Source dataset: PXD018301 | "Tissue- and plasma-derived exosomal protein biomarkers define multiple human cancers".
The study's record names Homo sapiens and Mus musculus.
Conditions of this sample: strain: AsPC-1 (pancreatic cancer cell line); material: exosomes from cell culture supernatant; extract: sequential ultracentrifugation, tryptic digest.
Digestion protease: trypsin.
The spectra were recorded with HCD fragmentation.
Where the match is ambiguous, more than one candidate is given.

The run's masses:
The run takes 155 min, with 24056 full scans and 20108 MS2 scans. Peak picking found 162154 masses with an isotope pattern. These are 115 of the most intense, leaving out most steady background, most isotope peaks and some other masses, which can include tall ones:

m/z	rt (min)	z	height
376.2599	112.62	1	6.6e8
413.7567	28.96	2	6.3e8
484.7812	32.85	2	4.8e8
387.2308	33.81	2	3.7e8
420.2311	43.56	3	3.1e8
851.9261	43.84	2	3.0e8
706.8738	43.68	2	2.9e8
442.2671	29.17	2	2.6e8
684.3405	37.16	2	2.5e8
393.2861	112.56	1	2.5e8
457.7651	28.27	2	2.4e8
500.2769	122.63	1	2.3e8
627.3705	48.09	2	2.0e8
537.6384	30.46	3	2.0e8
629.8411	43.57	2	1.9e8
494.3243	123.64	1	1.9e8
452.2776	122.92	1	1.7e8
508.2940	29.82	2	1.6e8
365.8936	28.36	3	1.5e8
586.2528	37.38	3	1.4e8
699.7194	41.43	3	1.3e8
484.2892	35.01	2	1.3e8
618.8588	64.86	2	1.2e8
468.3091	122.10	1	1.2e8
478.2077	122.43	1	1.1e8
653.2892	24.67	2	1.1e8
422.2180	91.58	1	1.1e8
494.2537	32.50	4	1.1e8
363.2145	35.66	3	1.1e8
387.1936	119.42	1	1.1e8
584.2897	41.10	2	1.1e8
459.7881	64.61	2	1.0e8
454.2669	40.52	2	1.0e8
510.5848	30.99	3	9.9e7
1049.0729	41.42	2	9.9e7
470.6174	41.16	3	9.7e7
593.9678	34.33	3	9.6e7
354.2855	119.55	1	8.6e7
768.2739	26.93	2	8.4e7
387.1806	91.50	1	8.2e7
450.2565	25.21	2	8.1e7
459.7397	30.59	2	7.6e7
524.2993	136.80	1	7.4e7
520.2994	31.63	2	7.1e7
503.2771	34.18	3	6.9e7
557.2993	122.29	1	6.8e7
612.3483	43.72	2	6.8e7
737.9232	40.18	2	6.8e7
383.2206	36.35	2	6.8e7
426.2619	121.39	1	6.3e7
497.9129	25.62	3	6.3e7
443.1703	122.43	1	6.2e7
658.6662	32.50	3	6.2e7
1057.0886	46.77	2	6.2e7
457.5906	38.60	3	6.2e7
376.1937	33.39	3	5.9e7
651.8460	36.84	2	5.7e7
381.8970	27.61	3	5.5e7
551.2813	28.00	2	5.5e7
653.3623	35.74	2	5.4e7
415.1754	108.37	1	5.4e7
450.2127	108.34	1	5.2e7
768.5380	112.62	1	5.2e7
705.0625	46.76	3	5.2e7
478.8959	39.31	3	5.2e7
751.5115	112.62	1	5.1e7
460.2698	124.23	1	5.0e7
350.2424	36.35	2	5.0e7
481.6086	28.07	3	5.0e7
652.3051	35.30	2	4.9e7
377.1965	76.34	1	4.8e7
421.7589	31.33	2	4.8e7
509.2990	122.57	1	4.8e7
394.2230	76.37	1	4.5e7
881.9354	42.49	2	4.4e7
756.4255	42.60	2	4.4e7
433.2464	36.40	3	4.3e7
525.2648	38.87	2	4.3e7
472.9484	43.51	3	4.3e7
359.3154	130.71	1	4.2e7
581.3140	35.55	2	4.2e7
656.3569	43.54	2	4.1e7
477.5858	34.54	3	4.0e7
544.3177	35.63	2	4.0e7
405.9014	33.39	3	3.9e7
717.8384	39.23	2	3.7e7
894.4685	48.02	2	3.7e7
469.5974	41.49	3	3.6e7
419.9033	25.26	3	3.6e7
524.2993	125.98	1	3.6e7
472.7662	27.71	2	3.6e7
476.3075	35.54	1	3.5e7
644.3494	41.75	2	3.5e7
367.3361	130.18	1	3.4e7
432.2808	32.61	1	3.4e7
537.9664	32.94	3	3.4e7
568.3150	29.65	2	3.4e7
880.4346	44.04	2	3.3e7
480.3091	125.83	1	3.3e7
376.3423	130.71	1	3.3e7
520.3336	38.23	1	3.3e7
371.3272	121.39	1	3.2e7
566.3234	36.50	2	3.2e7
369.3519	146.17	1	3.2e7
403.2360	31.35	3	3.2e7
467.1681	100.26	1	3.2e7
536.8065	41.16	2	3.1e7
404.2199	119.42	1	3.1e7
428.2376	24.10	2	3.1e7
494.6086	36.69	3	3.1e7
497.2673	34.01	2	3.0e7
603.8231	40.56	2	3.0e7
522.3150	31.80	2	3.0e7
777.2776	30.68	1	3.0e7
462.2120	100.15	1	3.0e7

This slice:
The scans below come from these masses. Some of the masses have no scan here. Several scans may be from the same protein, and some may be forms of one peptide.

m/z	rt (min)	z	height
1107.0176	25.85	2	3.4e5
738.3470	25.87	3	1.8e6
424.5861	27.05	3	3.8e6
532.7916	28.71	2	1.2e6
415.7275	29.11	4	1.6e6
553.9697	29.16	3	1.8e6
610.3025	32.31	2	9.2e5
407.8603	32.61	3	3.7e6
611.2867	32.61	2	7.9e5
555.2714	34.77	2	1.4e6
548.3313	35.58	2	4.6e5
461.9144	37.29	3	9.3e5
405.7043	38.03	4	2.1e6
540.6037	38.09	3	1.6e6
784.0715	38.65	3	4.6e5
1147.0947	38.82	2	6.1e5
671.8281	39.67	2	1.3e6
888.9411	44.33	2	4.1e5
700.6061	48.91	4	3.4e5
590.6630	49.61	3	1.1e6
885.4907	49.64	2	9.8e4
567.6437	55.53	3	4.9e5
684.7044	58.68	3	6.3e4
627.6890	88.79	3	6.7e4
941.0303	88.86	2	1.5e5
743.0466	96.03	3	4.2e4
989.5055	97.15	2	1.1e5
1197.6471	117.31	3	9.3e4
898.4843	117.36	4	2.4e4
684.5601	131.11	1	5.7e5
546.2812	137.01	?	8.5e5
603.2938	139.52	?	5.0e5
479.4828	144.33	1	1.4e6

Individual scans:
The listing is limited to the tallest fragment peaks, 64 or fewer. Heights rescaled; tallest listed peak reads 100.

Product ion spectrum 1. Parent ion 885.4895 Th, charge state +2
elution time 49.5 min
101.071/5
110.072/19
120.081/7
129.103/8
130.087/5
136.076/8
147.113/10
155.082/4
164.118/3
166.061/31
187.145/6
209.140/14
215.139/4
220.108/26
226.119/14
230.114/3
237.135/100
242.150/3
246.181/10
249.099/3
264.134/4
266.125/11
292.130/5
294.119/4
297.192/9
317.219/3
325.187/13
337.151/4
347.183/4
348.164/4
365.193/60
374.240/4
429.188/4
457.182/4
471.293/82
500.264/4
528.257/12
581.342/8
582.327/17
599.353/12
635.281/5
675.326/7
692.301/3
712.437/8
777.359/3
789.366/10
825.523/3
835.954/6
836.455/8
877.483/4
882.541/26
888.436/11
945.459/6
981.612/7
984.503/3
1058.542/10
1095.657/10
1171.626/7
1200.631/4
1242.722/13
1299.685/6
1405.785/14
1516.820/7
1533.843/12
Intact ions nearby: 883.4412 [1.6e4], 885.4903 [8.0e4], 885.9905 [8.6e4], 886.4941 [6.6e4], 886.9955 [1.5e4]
Candidate: VHQYFNVGLIQPGAVK (firm, 99%)
From: Complement C3 (C3, Q2UVX4, Bos taurus), a common contaminant
Assigned peaks:
147.113  y1
246.181  y2
317.219  y3
374.240  y4
471.293  y5
599.353  y6
712.437  y7
825.523  y8
882.541  y9
981.612  y10
1095.657  y11
1242.722  y12
1405.785  y13
1533.843  y14
835.954  y15(2+)
237.135  b2
365.193  b3
528.257  b4
675.326  b5
789.366  b6
888.436  b7
945.459  b8
1058.542  b9
1171.626  b10
1299.685  b11
129.103  y1-H2O
130.087  y1-NH3
582.327  y6-NH3
1516.820  y14-NH3
347.183  b3-H2O
348.164  b3-NH3
209.140  a2
500.264  a4
155.082  int(PG)
226.119  int(QP)
242.150  int(IQ)
264.134  int(QY-CO)
266.125  int(HQ)
292.130  int(QY)
325.187  int(PGAV)
429.188  int(HQY)
101.071  immonium Q
110.072  immonium H
120.081  immonium F
136.076  immonium Y
836.455  y15(2+) M+1

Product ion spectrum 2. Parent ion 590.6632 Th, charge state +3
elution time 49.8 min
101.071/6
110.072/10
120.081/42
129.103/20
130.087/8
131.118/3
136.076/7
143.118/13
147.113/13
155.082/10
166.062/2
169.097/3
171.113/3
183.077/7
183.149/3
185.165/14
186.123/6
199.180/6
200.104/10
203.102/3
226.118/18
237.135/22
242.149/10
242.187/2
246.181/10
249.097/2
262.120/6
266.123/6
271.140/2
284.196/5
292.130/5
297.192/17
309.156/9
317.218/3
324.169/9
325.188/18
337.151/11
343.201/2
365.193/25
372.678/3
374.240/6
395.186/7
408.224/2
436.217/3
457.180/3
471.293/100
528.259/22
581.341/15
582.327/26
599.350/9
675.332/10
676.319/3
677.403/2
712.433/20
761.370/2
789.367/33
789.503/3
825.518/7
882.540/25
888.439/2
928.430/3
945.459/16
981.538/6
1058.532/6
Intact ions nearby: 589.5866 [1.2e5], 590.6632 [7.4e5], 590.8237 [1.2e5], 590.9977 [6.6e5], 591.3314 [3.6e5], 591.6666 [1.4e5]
The same neutral mass as scan 1, at another charge and at about the same time. The peaks in common include that scan's y2, y3, y4, y5, y6, y7, y8 and y9.
Candidate: VHQYFNVGLIQPGAVK (firm, 99%)
From: Complement C3 (C3, Q2UVX4, Bos taurus), a common contaminant
Assigned peaks:
147.113  y1
246.181  y2
317.218  y3
374.240  y4
471.293  y5
599.350  y6
712.433  y7
825.518  y8
882.540  y9
237.135  b2
365.193  b3
528.259  b4
675.332  b5
789.367  b6
395.186  b6(2+)
888.439  b7
945.459  b8
1058.532  b9
129.103  y1-H2O
130.087  y1-NH3
582.327  y6-NH3
928.430  b8-NH3
761.370  a6
143.118  int(GL-CO)
155.082  int(PG)
171.113  int(GL)
226.118  int(QP)
242.149  int(IQ)
262.120  int(FN)
266.123  int(HQ)
271.140  int(NVG)
284.196  int(GLI)
292.130  int(QY)
325.188  int(PGAV)
101.071  immonium Q
110.072  immonium H
120.081  immonium F
136.076  immonium Y

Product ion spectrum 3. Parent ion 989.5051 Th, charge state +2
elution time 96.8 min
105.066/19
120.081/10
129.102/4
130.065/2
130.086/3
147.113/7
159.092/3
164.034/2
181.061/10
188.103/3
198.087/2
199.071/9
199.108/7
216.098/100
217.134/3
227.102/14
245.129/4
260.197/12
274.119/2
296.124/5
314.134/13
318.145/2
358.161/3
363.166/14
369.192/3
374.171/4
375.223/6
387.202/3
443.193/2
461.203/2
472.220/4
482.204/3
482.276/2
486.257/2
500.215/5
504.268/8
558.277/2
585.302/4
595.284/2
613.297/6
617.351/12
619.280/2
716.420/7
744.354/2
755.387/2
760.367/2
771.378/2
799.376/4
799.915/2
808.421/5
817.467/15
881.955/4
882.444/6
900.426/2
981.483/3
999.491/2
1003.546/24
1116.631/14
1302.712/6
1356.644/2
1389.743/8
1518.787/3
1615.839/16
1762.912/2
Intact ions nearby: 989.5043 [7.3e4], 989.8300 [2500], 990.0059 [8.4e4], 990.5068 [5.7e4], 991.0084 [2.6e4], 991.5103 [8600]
Candidate: SQFPESWLWTVIEDLK (firm, 99%)
From: Complement C3 (C3, Q2UVX4, Bos taurus), a common contaminant
Assigned peaks:
147.113  y1
260.197  y2
375.223  y3
504.268  y4
617.351  y5
716.420  y6
817.467  y7
1003.546  y8
1116.631  y9
1302.712  y10
1389.743  y11
1518.787  y12
1615.839  y13
808.421  y13(2+)
1762.912  y14
881.955  y14(2+)
216.098  b2
363.166  b3
129.102  y1-H2O
130.086  y1-NH3
486.257  y4-H2O
799.915  y13-NH3(2+)
198.087  b2-H2O
199.071  b2-NH3
443.193  b4-NH3
188.103  a2
199.108  int(PE-CO)
217.134  int(FP-CO)
227.102  int(PE)
245.129  int(FP)
274.119  int(SW)
296.124  int(PES-H2O)
314.134  int(PES)
358.161  int(IED)
369.192  int(SWL-H2O)
374.171  int(FPE)
387.202  int(SWL)
461.203  int(FPES)
500.215  int(PESW)
613.297  int(PESWL)
799.376  int(PESWLW)
120.081  immonium F
159.092  immonium W

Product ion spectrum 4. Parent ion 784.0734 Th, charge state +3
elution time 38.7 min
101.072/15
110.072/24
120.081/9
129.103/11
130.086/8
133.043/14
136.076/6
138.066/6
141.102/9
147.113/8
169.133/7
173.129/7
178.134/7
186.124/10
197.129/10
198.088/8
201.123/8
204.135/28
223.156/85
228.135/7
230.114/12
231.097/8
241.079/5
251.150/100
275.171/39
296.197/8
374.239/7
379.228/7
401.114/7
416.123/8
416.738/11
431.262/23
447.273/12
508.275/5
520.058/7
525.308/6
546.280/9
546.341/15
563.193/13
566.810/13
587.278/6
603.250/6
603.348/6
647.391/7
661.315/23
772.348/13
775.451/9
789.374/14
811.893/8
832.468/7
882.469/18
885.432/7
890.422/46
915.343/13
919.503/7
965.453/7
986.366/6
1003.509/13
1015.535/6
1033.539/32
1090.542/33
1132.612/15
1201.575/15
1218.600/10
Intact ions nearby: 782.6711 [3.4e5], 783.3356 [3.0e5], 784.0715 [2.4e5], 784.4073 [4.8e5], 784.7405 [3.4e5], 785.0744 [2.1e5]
Candidate: unidentified

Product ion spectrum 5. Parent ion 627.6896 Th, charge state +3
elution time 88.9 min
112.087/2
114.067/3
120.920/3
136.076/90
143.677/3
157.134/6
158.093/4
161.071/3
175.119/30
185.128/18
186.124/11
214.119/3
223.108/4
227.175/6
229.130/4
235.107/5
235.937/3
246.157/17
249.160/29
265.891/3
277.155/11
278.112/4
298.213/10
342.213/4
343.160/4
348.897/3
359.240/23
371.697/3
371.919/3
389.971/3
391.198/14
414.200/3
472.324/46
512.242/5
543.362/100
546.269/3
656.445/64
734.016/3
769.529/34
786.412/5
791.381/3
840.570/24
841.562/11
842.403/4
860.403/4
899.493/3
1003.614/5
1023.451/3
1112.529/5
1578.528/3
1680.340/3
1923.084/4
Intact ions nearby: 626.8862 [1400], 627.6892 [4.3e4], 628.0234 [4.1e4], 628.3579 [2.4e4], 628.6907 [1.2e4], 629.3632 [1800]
Candidate: LYNVEATSYALLALLAR (firm, 99%)
From: Complement C3 (C3, Q2UVX4, Bos taurus), a common contaminant
Assigned peaks:
175.119  y1
246.157  y2
359.240  y3
472.324  y4
543.362  y5
656.445  y6
769.529  y7
840.570  y8
277.155  b2
391.198  b3
1112.529  b10
158.093  y1-NH3
229.130  y2-NH3
342.213  y3-NH3
249.160  a2
157.134  int(AL-CO)
185.128  int(AL)
186.124  int(NV-CO)
214.119  int(NV)
227.175  int(LL)
235.107  int(YA)
278.112  int(YN)
298.213  int(ALL)
343.160  int(NVE)
414.200  int(NVEA)
112.087  immonium R-NH3
136.076  immonium Y

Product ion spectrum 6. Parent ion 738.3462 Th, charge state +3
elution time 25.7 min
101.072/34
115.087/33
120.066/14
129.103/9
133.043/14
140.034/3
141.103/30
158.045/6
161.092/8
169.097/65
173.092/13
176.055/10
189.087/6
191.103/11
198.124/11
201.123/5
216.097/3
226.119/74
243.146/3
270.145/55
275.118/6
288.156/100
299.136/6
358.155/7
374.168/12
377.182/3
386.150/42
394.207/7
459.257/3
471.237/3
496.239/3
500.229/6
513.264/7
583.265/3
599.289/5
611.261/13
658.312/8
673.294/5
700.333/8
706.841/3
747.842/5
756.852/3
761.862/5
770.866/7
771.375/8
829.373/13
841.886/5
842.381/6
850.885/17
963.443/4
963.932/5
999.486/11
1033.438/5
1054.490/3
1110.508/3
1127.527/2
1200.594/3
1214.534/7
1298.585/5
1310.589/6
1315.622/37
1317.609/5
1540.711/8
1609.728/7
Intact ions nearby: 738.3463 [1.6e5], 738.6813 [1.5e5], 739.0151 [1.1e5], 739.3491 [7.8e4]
Candidate: TSQGLETQQRADPQC[Carbamidomethyl]PQPAT (firm, 99%)
From: Complement C3 (C3, Q2UVX4, Bos taurus), a common contaminant
Assigned peaks:
120.066  y1
191.103  y2
288.156  y3
513.264  y5
673.294  y6
189.087  b2
374.168  b4
1200.594  b11
1315.622  b12
658.312  b12(2+)
706.841  b13(2+)
1540.711  b14
770.866  b14(2+)
850.885  b15(2+)
963.443  b17(2+)
173.092  y2-H2O
270.145  y3-H2O
496.239  y5-NH3
299.136  b3-H2O
1298.585  b12-NH3
761.862  b14-H2O(2+)
841.886  b15-H2O(2+)
842.381  b15-NH3(2+)
161.092  a2
141.103  int(PA-CO)
169.097  int(PA)
198.124  int(PQ-CO)
216.097  int(SQ)
226.119  int(PQ)
386.150  int(PQC[Carbamidomethyl])
394.207  int(PQPA)
611.261  int(PQC[Carbamidomethyl]PQ)
101.072  immonium Q
133.043  immonium C(cam)
771.375  b14(2+) M+1

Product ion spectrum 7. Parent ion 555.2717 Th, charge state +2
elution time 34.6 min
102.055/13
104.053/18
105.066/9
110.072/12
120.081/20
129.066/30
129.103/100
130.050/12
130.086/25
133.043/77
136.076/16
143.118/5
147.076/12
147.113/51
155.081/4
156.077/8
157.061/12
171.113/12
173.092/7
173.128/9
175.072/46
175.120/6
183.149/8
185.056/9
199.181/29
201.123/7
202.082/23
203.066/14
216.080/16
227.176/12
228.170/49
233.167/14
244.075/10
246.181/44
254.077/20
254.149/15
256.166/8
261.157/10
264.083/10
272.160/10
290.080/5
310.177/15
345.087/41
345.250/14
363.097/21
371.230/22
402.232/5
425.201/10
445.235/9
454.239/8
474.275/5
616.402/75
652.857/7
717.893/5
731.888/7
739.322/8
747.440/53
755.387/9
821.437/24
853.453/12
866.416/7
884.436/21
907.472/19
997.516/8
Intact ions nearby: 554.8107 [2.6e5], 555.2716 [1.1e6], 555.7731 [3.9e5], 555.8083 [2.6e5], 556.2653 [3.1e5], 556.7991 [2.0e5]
Candidate: DSC[Carbamidomethyl]MGTLVVK (firm, 99%)
From: Complement C3 (C3, Q2UVX4, Bos taurus), a common contaminant
Assigned peaks:
147.113  y1
246.181  y2
345.250  y3
616.402  y6
747.440  y7
907.472  y8
454.239  y8(2+)
203.066  b2
363.097  b3
129.103  y1-H2O
130.086  y1-NH3
228.170  y2-H2O
445.235  y8-H2O(2+)
185.056  b2-H2O
345.087  b3-H2O
175.072  a2
254.149  int(GTL-H2O)
272.160  int(GTL)
371.230  int(GTLV)
104.053  immonium M
133.043  immonium C(cam)

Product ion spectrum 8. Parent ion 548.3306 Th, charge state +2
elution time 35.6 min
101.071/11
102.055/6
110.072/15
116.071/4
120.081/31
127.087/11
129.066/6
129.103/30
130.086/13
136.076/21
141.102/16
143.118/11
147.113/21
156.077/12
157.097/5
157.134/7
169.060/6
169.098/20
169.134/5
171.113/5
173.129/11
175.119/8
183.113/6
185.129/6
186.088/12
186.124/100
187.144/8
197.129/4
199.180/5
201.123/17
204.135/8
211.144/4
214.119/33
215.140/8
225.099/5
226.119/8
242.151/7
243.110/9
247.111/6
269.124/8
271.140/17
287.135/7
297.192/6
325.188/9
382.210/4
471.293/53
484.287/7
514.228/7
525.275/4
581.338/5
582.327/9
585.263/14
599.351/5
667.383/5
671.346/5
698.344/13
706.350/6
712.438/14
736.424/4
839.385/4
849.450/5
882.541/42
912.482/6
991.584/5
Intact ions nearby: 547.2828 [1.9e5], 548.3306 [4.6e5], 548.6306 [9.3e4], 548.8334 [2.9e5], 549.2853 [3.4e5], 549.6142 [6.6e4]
Relative to scan 1, this peptide measures about 674.32 Da lighter. Shared peaks include that scan's y1, y5, y6, y7 and y9. Shifted by that mass: that scan's b7 to 214.119 (b2 here), b8 to 271.140 (b3 here).
Candidate: NVGLIQPGAVK (firm, 99%)
From: Complement C3 (C3, Q2UVX4, Bos taurus), a common contaminant
Assigned peaks:
147.113  y1
471.293  y5
599.351  y6
712.438  y7
882.541  y9
214.119  b2
271.140  b3
129.103  y1-H2O
130.086  y1-NH3
582.327  y6-NH3
186.124  a2
226.119  int(PGA)
325.188  int(PGAV)
101.071  immonium Q

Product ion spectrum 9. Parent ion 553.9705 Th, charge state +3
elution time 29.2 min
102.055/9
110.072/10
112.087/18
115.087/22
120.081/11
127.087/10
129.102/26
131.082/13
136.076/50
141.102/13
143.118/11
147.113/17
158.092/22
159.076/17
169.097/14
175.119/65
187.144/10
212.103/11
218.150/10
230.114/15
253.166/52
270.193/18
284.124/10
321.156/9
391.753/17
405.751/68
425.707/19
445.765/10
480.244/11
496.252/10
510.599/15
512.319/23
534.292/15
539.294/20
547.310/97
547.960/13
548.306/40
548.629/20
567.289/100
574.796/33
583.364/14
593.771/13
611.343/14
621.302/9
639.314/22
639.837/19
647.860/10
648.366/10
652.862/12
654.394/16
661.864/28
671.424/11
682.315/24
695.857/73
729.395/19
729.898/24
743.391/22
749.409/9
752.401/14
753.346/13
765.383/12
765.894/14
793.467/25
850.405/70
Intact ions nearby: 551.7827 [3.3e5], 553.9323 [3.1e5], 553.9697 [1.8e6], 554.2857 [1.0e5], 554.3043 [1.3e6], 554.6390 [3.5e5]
Candidate: LRLEAARPADAGTYR (firm, 99%)
From: Immunoglobulin superfamily member 8 (Igsf8, Q8R366, Mus musculus)
Assigned peaks:
175.119  y1
496.252  y4
567.289  y5
682.315  y6
753.346  y7
850.405  y8
425.707  y8(2+)
574.796  y11(2+)
639.314  y12(2+)
695.857  y13(2+)
270.193  b2
512.319  b4
654.394  b6
405.751  b7(2+)
547.310  b10(2+)
611.343  b12(2+)
661.864  b13(2+)
743.391  b14(2+)
158.092  y1-NH3
321.156  y2-NH3
253.166  b2-NH3
127.087  b2-NH3(2+)
793.467  b7-NH3
445.765  b8-NH3(2+)
652.862  b13-H2O(2+)
547.960  precursor-H2O(3+)
131.082  int(GT-CO)
141.102  int(PA-CO)
159.076  int(GT)
169.097  int(PA)
212.103  int(AGT-H2O)
230.114  int(AGT)
284.124  int(PAD)
102.055  immonium E
112.087  immonium R-NH3
136.076  immonium Y

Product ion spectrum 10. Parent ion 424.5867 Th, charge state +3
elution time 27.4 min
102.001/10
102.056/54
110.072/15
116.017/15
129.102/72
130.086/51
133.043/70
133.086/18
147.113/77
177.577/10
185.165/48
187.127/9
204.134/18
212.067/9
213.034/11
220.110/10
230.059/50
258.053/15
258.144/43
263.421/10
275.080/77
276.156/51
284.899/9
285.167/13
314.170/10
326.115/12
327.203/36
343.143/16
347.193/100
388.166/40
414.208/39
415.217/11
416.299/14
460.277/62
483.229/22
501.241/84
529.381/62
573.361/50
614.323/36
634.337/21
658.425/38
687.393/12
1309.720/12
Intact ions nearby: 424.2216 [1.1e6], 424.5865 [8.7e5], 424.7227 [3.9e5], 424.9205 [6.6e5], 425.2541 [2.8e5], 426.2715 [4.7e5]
Candidate: RQESLELIRK (firm, 99%)
From: Complement C3 (C3, Q2UVX4, Bos taurus), a common contaminant
Assigned peaks:
147.113  y1
416.299  y3
529.381  y4
658.425  y5
285.167  b2
414.208  b3
501.241  b4
614.323  b5
129.102  y1-H2O
130.086  y1-NH3
483.229  b4-H2O
102.056  immonium E

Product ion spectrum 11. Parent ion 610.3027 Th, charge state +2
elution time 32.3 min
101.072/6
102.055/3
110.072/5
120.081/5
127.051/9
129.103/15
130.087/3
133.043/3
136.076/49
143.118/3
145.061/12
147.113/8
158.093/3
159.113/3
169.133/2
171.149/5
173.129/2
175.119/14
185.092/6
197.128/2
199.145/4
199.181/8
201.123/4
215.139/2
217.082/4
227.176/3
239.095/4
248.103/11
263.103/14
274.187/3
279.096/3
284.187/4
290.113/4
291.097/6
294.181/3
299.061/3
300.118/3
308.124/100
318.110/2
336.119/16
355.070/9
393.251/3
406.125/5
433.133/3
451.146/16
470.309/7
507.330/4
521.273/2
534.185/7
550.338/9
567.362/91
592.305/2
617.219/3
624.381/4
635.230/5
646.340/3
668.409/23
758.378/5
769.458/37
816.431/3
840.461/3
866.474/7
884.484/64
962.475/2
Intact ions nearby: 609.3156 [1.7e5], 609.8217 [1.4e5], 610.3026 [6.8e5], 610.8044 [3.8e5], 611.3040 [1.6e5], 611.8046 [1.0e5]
Candidate: D[Carbamidomethyl]YDTTPPVVR (tentative, 40%); [Carbamidomethyl]-DYDTTPPVVR (speculative, 25%)
From: Complement C3 (C3, Q2UVX4, Bos taurus), a common contaminant, if the peptide is right
Assigned peaks, assuming the first:
175.119  y1
274.187  y2
470.309  y4
567.362  y5
284.187  y5(2+)
668.409  y6
769.458  y7
884.484  y8
336.119  b2
451.146  b3
158.093  y1-NH3
550.338  y5-NH3
866.474  y8-H2O
318.110  b2-H2O
433.133  b3-H2O
534.185  b4-H2O
635.230  b5-H2O
145.061  a1
308.124  a2
169.133  int(PV-CO)
171.149  int(VV-CO)
197.128  int(PV)
199.145  int(VV)
217.082  int(DT)
279.096  int(YD)
294.181  int(PPV)
393.251  int(PPVV)
136.076  immonium Y

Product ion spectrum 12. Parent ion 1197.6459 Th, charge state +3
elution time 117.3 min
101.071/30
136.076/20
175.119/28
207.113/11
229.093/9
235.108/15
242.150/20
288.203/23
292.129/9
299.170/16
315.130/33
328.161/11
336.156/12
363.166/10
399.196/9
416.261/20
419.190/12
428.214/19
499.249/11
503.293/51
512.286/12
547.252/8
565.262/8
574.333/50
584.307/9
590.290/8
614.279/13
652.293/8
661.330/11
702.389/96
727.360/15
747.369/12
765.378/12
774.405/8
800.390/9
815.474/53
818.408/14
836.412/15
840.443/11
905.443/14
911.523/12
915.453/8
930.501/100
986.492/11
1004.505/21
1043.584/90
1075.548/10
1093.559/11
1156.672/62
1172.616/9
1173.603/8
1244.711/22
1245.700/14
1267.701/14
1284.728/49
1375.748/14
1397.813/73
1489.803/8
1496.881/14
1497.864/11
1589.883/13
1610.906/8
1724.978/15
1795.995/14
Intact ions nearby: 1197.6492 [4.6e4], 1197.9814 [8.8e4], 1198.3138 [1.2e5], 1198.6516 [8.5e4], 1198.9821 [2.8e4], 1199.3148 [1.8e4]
Candidate: AYTTQSLASVAYQINALANNVLQLLDIQASQLR (firm, 99%)
From: Abl interactor 1 (ABI1, Q8IZP0, Homo sapiens)
Assigned peaks:
175.119  y1
288.203  y2
416.261  y3
503.293  y4
574.333  y5
702.389  y6
815.474  y7
930.501  y8
1043.584  y9
1156.672  y10
1284.728  y11
1397.813  y12
1496.881  y13
1724.978  y15
1795.995  y16
235.108  b2
336.156  b3
565.262  b5
652.293  b6
765.378  b7
836.412  b8
1093.559  b11
1267.701  y11-NH3
419.190  b4-H2O
547.252  b5-H2O
747.369  b7-H2O
818.408  b8-H2O
905.443  b9-H2O
1004.505  b10-H2O
1075.548  b11-H2O
207.113  a2
229.093  int(NN)
242.150  int(QI)
292.129  int(YQ)
299.170  int(INA)
328.161  int(NNV)
363.166  int(AYQ)
399.196  int(ANNV)
428.214  int(DIQA)
101.071  immonium Q
136.076  immonium Y

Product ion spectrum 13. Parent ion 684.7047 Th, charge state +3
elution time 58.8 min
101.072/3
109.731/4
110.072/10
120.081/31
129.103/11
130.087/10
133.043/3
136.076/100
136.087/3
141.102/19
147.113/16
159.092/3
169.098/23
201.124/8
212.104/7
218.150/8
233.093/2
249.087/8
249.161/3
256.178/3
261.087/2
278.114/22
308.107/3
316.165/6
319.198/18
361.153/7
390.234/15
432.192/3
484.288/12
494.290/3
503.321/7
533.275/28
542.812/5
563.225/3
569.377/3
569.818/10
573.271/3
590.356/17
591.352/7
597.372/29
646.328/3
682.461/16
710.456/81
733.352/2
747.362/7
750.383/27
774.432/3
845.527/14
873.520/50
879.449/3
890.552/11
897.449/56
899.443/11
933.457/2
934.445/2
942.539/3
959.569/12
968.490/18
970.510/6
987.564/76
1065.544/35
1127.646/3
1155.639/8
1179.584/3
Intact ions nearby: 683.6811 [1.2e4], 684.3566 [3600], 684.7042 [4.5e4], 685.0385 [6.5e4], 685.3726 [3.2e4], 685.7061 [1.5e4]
Candidate: VRVELLYNPAFC[Carbamidomethyl]SLATAK (firm, 99%)
From: Complement C3 (C3, Q2UVX4, Bos taurus), a common contaminant
Assigned peaks:
147.113  y1
218.150  y2
319.198  y3
390.234  y4
503.321  y5
590.356  y6
750.383  y7
897.449  y8
968.490  y9
1065.544  y10
533.275  y10(2+)
1179.584  y11
256.178  b2
484.288  b4
597.372  b5
710.456  b6
873.520  b7
987.564  b8
494.290  b8(2+)
542.812  b9(2+)
129.103  y1-H2O
130.087  y1-NH3
201.124  y2-NH3
733.352  y7-NH3
879.449  y8-H2O
569.818  b10-NH3(2+)
569.377  a5
682.461  a6
845.527  a7
959.569  a8
141.102  int(PA-CO)
169.098  int(PA)
212.104  int(NP)
278.114  int(YN)
308.107  int(FC[Carbamidomethyl])
316.165  int(PAF)
361.153  int(C[Carbamidomethyl]SL)
432.192  int(C[Carbamidomethyl]SLA)
120.081  immonium F
133.043  immonium C(cam)
136.076  immonium Y

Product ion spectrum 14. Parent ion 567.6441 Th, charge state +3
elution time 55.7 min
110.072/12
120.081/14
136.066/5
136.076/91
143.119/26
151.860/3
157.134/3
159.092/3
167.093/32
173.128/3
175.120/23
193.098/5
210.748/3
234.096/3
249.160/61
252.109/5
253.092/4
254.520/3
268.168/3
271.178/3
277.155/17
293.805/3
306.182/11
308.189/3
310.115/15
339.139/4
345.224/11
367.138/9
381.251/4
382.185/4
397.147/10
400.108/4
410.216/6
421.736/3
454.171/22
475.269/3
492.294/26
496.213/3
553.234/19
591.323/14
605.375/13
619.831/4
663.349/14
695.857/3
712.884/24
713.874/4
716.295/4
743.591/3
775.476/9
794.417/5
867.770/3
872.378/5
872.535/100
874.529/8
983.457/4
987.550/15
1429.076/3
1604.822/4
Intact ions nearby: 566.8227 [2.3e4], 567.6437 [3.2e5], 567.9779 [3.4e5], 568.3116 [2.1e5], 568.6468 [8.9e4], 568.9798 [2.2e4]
Candidate: unassigned

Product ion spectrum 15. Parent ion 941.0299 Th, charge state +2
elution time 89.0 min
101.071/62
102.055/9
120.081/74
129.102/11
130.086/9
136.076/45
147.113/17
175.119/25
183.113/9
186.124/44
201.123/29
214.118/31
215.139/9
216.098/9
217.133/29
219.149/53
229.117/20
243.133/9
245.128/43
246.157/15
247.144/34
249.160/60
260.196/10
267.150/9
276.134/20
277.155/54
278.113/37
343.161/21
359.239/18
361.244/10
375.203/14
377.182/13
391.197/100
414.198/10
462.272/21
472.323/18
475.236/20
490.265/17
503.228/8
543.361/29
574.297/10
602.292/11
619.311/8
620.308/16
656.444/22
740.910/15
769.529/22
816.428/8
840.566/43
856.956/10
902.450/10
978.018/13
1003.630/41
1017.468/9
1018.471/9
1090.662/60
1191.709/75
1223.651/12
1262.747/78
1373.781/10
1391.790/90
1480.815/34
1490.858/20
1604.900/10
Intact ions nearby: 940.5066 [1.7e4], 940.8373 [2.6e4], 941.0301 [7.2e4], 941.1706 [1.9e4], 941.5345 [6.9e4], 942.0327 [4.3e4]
Same neutral mass as scan 5, at another charge and at about the same time. Shared peaks include that scan's y1, y2, y3, y4, y5, y6, y7 and y8.
Candidate: LYNVEATSYALLALLAR (firm, 99%)
From: Complement C3 (C3, Q2UVX4, Bos taurus), a common contaminant
Assigned peaks:
175.119  y1
246.157  y2
359.239  y3
472.323  y4
543.361  y5
656.444  y6
769.529  y7
840.566  y8
1003.630  y9
1090.662  y10
1191.709  y11
1262.747  y12
1391.790  y13
1490.858  y14
1604.900  y15
277.155  b2
391.197  b3
490.265  b4
619.311  b5
1373.781  y13-H2O
249.160  a2
462.272  a4
186.124  int(NV-CO)
201.123  int(VE-CO)
214.118  int(NV)
229.117  int(VE)
278.113  int(YN)
343.161  int(NVE)
377.182  int(YNV)
414.198  int(NVEA)
102.055  immonium E
136.076  immonium Y

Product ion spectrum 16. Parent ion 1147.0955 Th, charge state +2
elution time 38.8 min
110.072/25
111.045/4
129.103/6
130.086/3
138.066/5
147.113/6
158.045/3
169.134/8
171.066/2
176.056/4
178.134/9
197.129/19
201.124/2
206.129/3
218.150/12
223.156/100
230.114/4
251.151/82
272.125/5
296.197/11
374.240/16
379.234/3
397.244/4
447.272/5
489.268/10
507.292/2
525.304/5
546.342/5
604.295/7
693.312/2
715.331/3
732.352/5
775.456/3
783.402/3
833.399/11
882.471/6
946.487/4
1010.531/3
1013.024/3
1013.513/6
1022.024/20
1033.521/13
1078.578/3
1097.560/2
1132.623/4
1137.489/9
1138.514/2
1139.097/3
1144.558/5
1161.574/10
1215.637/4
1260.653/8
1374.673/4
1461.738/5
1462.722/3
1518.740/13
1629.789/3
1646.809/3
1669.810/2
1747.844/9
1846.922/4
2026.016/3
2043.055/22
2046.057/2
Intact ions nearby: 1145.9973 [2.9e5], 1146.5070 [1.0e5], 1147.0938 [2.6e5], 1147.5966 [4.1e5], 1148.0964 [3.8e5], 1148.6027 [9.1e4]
Candidate: HIPVVTQGSNVQSLTQDDGVAK (firm, 99%)
From: Complement C3 (C3, Q2UVX4, Bos taurus), a common contaminant
Assigned peaks:
147.113  y1
218.150  y2
374.240  y4
489.268  y5
604.295  y6
732.352  y7
833.399  y8
946.487  y9
1033.521  y10
1161.574  y11
1374.673  y13
1461.738  y14
1518.740  y15
1646.809  y16
1747.844  y17
1846.922  y18
2043.055  y20
1022.024  y20(2+)
1078.578  y21(2+)
251.151  b2
447.272  b4
546.342  b5
775.456  b7
1132.623  b11
1260.653  b12
129.103  y1-H2O
130.086  y1-NH3
201.124  y2-NH3
715.331  y7-NH3
1144.558  y11-NH3
1629.789  y16-NH3
2026.016  y20-NH3
1013.024  y20-H2O(2+)
1013.513  y20-NH3(2+)
223.156  a2
169.134  int(PV-CO)
197.129  int(PV)
230.114  int(TQ)
272.125  int(DGV)
296.197  int(PVV)
397.244  int(PVVT)
525.304  int(PVVTQ)
110.072  immonium H

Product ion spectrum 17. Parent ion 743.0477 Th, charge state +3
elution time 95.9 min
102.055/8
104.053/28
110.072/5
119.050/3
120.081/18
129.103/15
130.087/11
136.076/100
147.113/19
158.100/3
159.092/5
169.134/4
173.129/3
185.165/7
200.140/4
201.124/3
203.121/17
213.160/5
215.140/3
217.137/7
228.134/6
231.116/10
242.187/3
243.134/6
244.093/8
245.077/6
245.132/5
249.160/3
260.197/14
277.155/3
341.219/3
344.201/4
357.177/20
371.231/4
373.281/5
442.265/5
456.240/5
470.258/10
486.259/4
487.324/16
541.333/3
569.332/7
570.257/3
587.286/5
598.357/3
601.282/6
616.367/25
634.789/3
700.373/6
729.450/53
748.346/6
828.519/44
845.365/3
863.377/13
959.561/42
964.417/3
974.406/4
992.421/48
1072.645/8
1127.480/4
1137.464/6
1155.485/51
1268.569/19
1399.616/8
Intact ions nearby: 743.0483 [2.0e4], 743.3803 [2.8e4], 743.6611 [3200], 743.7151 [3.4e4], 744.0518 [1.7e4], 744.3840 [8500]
Candidate: KLEDDFDEYIMVIENIIK (firm, 99%)
From: Complement C3 (C3, Q2UVX4, Bos taurus), a common contaminant
Assigned peaks:
147.113  y1
260.197  y2
373.281  y3
487.324  y4
616.367  y5
729.450  y6
828.519  y7
959.561  y8
1072.645  y9
242.187  b2
371.231  b3
486.259  b4
601.282  b5
748.346  b6
863.377  b7
992.421  b8
1155.485  b9
1268.569  b10
634.789  b10(2+)
1399.616  b11
129.103  y1-H2O
130.087  y1-NH3
598.357  y5-H2O
845.365  b7-H2O
974.406  b8-H2O
185.165  int(VI-CO)
200.140  int(NI-CO)
203.121  int(MV-CO)
213.160  int(VI)
215.140  int(LE-CO)
217.137  int(IM-CO)
228.134  int(NI)
231.116  int(MV)
243.134  int(LE)
244.093  int(EN)
245.077  int(ED)
245.132  int(IM)
249.160  int(YI-CO)
277.155  int(YI)
341.219  int(NII)
344.201  int(IMV)
357.177  int(IEN)
470.258  int(IENI)
102.055  immonium E
104.053  immonium M
120.081  immonium F
136.076  immonium Y

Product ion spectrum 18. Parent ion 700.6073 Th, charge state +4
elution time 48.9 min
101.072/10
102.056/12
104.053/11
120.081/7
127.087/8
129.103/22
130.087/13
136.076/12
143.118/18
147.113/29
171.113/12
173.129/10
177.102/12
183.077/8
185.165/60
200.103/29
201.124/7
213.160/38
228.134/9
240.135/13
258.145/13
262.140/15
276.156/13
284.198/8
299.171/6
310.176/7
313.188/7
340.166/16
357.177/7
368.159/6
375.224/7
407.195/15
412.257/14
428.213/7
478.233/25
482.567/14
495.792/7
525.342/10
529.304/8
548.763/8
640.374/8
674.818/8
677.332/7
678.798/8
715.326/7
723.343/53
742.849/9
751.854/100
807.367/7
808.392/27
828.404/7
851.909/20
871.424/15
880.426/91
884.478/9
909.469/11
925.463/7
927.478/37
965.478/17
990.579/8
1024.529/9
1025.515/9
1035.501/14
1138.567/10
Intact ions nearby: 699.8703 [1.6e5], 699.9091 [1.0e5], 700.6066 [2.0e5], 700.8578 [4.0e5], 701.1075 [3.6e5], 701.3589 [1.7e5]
Candidate: LVAQLDTEGIGSLGPGYEDRHIAMEK (firm, 99%)
From: Immunoglobulin superfamily member 8 (Igsf8, Q8R366, Mus musculus)
Assigned peaks:
147.113  y1
276.156  y2
407.195  y3
478.233  y4
884.478  y7
674.818  y11(2+)
723.343  y12(2+)
482.567  y12(3+)
751.854  y13(2+)
808.392  y14(2+)
851.909  y15(2+)
880.426  y16(2+)
965.478  y18(2+)
213.160  b2
284.198  b3
412.257  b4
525.342  b5
640.374  b6
927.478  b9
129.103  y1-H2O
130.087  y1-NH3
258.145  y2-H2O
742.849  y13-H2O(2+)
871.424  y16-H2O(2+)
909.469  b9-H2O
185.165  a2
143.118  int(VA-CO)
171.113  int(VA)
173.129  int(SL-CO)
200.103  int(AQ)
201.124  int(SL)
228.134  int(GIG)
299.171  int(VAQ)
313.188  int(AQL)
357.177  int(QLD)
428.213  int(AQLD)
101.072  immonium Q
102.056  immonium E
104.053  immonium M
136.076  immonium Y

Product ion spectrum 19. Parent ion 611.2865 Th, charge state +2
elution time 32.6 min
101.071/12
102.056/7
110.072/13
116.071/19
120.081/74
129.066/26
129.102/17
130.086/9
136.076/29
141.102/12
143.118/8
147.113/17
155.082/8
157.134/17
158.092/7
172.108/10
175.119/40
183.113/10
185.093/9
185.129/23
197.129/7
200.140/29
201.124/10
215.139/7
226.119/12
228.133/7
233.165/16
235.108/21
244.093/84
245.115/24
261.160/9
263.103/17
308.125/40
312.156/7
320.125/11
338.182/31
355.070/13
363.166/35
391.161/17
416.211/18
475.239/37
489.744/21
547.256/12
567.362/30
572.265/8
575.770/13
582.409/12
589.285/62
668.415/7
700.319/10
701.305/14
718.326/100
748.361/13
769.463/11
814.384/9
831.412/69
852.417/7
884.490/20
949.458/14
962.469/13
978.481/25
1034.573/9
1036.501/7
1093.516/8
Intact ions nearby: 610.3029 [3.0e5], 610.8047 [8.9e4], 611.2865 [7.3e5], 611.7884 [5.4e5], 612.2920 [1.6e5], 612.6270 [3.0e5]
Candidate: AGDFLENHYR (firm, 99%)
From: Complement C3 (C3, Q2UVX4, Bos taurus), a common contaminant
Assigned peaks:
175.119  y1
338.182  y2
475.239  y3
589.285  y4
718.326  y5
831.412  y6
416.211  y6(2+)
978.481  y7
489.744  y7(2+)
1093.516  y8
547.256  y8(2+)
575.770  y9(2+)
129.066  b2
244.093  b3
391.161  b4
158.092  y1-NH3
700.319  y5-H2O
701.305  y5-NH3
814.384  y6-NH3
101.071  a2
363.166  a4
233.165  int(FL-CO)
235.108  int(DF-CO)
261.160  int(FL)
263.103  int(DF)
320.125  int(GDF)
102.056  immonium E
110.072  immonium H
120.081  immonium F
136.076  immonium Y

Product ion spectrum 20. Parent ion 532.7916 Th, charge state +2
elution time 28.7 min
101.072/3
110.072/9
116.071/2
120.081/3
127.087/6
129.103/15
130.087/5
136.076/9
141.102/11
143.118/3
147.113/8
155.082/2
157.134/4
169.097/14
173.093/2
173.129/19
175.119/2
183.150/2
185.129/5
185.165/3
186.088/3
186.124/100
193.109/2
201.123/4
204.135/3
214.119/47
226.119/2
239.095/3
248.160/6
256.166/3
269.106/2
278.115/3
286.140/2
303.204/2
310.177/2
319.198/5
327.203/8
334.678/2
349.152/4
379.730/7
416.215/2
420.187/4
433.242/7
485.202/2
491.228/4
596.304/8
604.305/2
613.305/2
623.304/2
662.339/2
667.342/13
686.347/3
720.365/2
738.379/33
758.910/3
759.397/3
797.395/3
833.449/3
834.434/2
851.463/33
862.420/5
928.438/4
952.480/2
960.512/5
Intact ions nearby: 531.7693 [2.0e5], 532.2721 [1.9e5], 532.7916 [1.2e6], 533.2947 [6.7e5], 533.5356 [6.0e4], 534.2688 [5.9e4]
Candidate: NVIKEYNGK (good, 95%)
From: ATP-binding cassette sub-family A member 10 (ABCA10, Q8WWZ4, Homo sapiens)
Assigned peaks:
147.113  y1
204.135  y2
738.379  y6
851.463  y7
214.119  b2
327.203  b3
129.103  y1-H2O
130.087  y1-NH3
720.365  y6-H2O
833.449  y7-H2O
834.434  y7-NH3
310.177  b3-NH3
186.124  a2
278.115  int(YN)
136.076  immonium Y

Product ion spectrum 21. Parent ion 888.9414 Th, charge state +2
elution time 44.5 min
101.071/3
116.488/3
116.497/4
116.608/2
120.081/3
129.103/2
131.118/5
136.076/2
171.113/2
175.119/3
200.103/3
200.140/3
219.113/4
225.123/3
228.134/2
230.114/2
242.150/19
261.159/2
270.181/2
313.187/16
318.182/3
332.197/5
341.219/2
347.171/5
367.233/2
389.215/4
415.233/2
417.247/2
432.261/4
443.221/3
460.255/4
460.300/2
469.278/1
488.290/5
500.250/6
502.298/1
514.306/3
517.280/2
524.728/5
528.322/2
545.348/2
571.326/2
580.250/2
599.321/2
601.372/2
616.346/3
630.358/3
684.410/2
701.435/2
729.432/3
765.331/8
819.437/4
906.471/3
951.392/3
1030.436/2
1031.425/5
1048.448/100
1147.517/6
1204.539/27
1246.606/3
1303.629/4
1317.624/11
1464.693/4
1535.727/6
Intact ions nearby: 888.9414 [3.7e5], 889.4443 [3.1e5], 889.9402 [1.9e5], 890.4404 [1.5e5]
Candidate: no confident match

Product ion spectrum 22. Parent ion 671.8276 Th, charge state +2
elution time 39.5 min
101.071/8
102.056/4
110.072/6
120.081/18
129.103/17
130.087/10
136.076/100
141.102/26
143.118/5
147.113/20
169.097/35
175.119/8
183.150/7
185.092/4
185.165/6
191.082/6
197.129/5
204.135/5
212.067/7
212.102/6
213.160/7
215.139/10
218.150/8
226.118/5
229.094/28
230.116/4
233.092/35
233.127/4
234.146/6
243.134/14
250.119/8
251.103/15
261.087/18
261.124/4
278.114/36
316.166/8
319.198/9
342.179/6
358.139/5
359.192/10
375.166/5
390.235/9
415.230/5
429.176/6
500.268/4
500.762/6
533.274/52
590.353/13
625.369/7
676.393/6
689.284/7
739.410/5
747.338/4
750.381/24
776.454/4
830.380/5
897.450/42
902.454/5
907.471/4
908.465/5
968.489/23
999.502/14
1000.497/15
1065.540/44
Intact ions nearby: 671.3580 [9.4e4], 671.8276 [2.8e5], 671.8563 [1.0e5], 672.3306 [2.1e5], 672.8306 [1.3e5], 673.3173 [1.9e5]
Against scan 13, this peptide measures about 709.45 Da lighter. The peaks in common include scan 13's y3, y4, y6, y7, y8, y9, y10 and y10(2+). Shifted by that mass: that scan's b8 to 278.114 (b2 here).
Candidate: YNPAFC[Carbamidomethyl]SLATAK (firm, 99%)
From: Complement C3 (C3, Q2UVX4, Bos taurus), a common contaminant
Assigned peaks:
147.113  y1
218.150  y2
319.198  y3
390.235  y4
590.353  y6
750.381  y7
897.450  y8
968.489  y9
1065.540  y10
533.274  y10(2+)
278.114  b2
375.166  b3
129.103  y1-H2O
130.087  y1-NH3
261.087  b2-NH3
358.139  b3-NH3
429.176  b4-NH3
250.119  a2
141.102  int(PA-CO)
169.097  int(PA)
212.102  int(NP)
316.166  int(PAF)
120.081  immonium F
136.076  immonium Y

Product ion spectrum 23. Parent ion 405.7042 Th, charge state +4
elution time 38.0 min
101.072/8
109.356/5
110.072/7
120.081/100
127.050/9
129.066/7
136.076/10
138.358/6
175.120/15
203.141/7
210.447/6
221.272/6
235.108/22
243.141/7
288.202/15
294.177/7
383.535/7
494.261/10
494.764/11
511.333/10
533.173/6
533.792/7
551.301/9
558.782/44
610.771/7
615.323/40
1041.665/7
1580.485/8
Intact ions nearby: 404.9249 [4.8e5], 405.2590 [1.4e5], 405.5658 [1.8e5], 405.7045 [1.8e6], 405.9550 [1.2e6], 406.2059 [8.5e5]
Compared with scan 19, the neutral mass is about 398.23 Da heavier. Shared peaks include that scan's b2 and y1. Moved by the same mass, divided by the ion's charge: that scan's y6(2+) to 615.323 (y9(2+) here).
Candidate: AGDFLENHYRELR (firm, 99%)
From: Complement C3 (C3, Q2UVX4, Bos taurus), a common contaminant
Assigned peaks:
175.120  y1
288.202  y2
494.261  y7(2+)
558.782  y8(2+)
615.323  y9(2+)
129.066  b2
101.072  a2
110.072  immonium H
120.081  immonium F
136.076  immonium Y
494.764  y7(2+) M+1

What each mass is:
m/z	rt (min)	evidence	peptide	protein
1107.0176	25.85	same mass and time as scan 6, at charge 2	TSQGLETQQRADPQC[Carbamidomethyl]PQPAT	C3 of Bos taurus, a contaminant
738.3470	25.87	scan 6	TSQGLETQQRADPQC[Carbamidomethyl]PQPAT	C3 of Bos taurus, a contaminant
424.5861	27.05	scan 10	RQESLELIRK	C3 of Bos taurus, a contaminant
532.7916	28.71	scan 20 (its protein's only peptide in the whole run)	NVIKEYNGK	ABCA10 (rests on one peptide)
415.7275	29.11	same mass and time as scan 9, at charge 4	LRLEAARPADAGTYR	Igsf8
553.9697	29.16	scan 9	LRLEAARPADAGTYR	Igsf8
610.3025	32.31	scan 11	D[Carbamidomethyl]YDTTPPVVR (only a guess)	C3 of Bos taurus, a contaminant, if the peptide is right
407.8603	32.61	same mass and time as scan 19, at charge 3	AGDFLENHYR	C3 of Bos taurus, a contaminant
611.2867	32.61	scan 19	AGDFLENHYR	C3 of Bos taurus, a contaminant
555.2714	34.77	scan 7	DSC[Carbamidomethyl]MGTLVVK	C3 of Bos taurus, a contaminant
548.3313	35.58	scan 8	NVGLIQPGAVK	C3 of Bos taurus, a contaminant
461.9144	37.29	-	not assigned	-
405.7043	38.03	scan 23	AGDFLENHYRELR	C3 of Bos taurus, a contaminant
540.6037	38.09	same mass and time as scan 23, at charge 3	AGDFLENHYRELR	C3 of Bos taurus, a contaminant
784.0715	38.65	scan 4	not assigned	-
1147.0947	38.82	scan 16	HIPVVTQGSNVQSLTQDDGVAK	C3 of Bos taurus, a contaminant
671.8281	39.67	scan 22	YNPAFC[Carbamidomethyl]SLATAK	C3 of Bos taurus, a contaminant
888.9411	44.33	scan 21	not assigned	-
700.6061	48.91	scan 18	LVAQLDTEGIGSLGPGYEDRHIAMEK	Igsf8
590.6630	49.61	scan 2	VHQYFNVGLIQPGAVK	C3 of Bos taurus, a contaminant
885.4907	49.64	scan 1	VHQYFNVGLIQPGAVK	C3 of Bos taurus, a contaminant
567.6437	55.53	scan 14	not assigned	-
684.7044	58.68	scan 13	VRVELLYNPAFC[Carbamidomethyl]SLATAK	C3 of Bos taurus, a contaminant
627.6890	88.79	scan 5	LYNVEATSYALLALLAR	C3 of Bos taurus, a contaminant
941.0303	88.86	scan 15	LYNVEATSYALLALLAR	C3 of Bos taurus, a contaminant
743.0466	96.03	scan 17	KLEDDFDEYIMVIENIIK	C3 of Bos taurus, a contaminant
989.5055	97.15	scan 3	SQFPESWLWTVIEDLK	C3 of Bos taurus, a contaminant
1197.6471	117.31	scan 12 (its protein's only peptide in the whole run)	AYTTQSLASVAYQINALANNVLQLLDIQASQLR	ABI1 (rests on one peptide)
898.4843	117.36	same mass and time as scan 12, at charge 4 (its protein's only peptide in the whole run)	AYTTQSLASVAYQINALANNVLQLLDIQASQLR	ABI1 (rests on one peptide)
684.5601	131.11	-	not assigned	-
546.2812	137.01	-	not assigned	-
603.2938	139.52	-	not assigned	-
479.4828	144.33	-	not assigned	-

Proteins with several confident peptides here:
- Scans 1, 2, 3, 5, 6, 7, 8, 10, 13, 15, 16, 17, 19, 22 and 23: 13 peptides of Complement C3 (C3, Q2UVX4, Bos taurus), a common contaminant. These scans cover residues 385-406, 555-564, 646-665, 763-778, 861-878, 1041-1050, 1171-1183, 1226-1242, 1461-1476 and 1551-1568 of its 1661 residues. Scan 11 may belong here too.
- Scans 9 and 18: 2 peptides of Immunoglobulin superfamily member 8 (Igsf8, Q8R366, Mus musculus). These scans cover residues 356-381 and 389-403 of its 611 residues.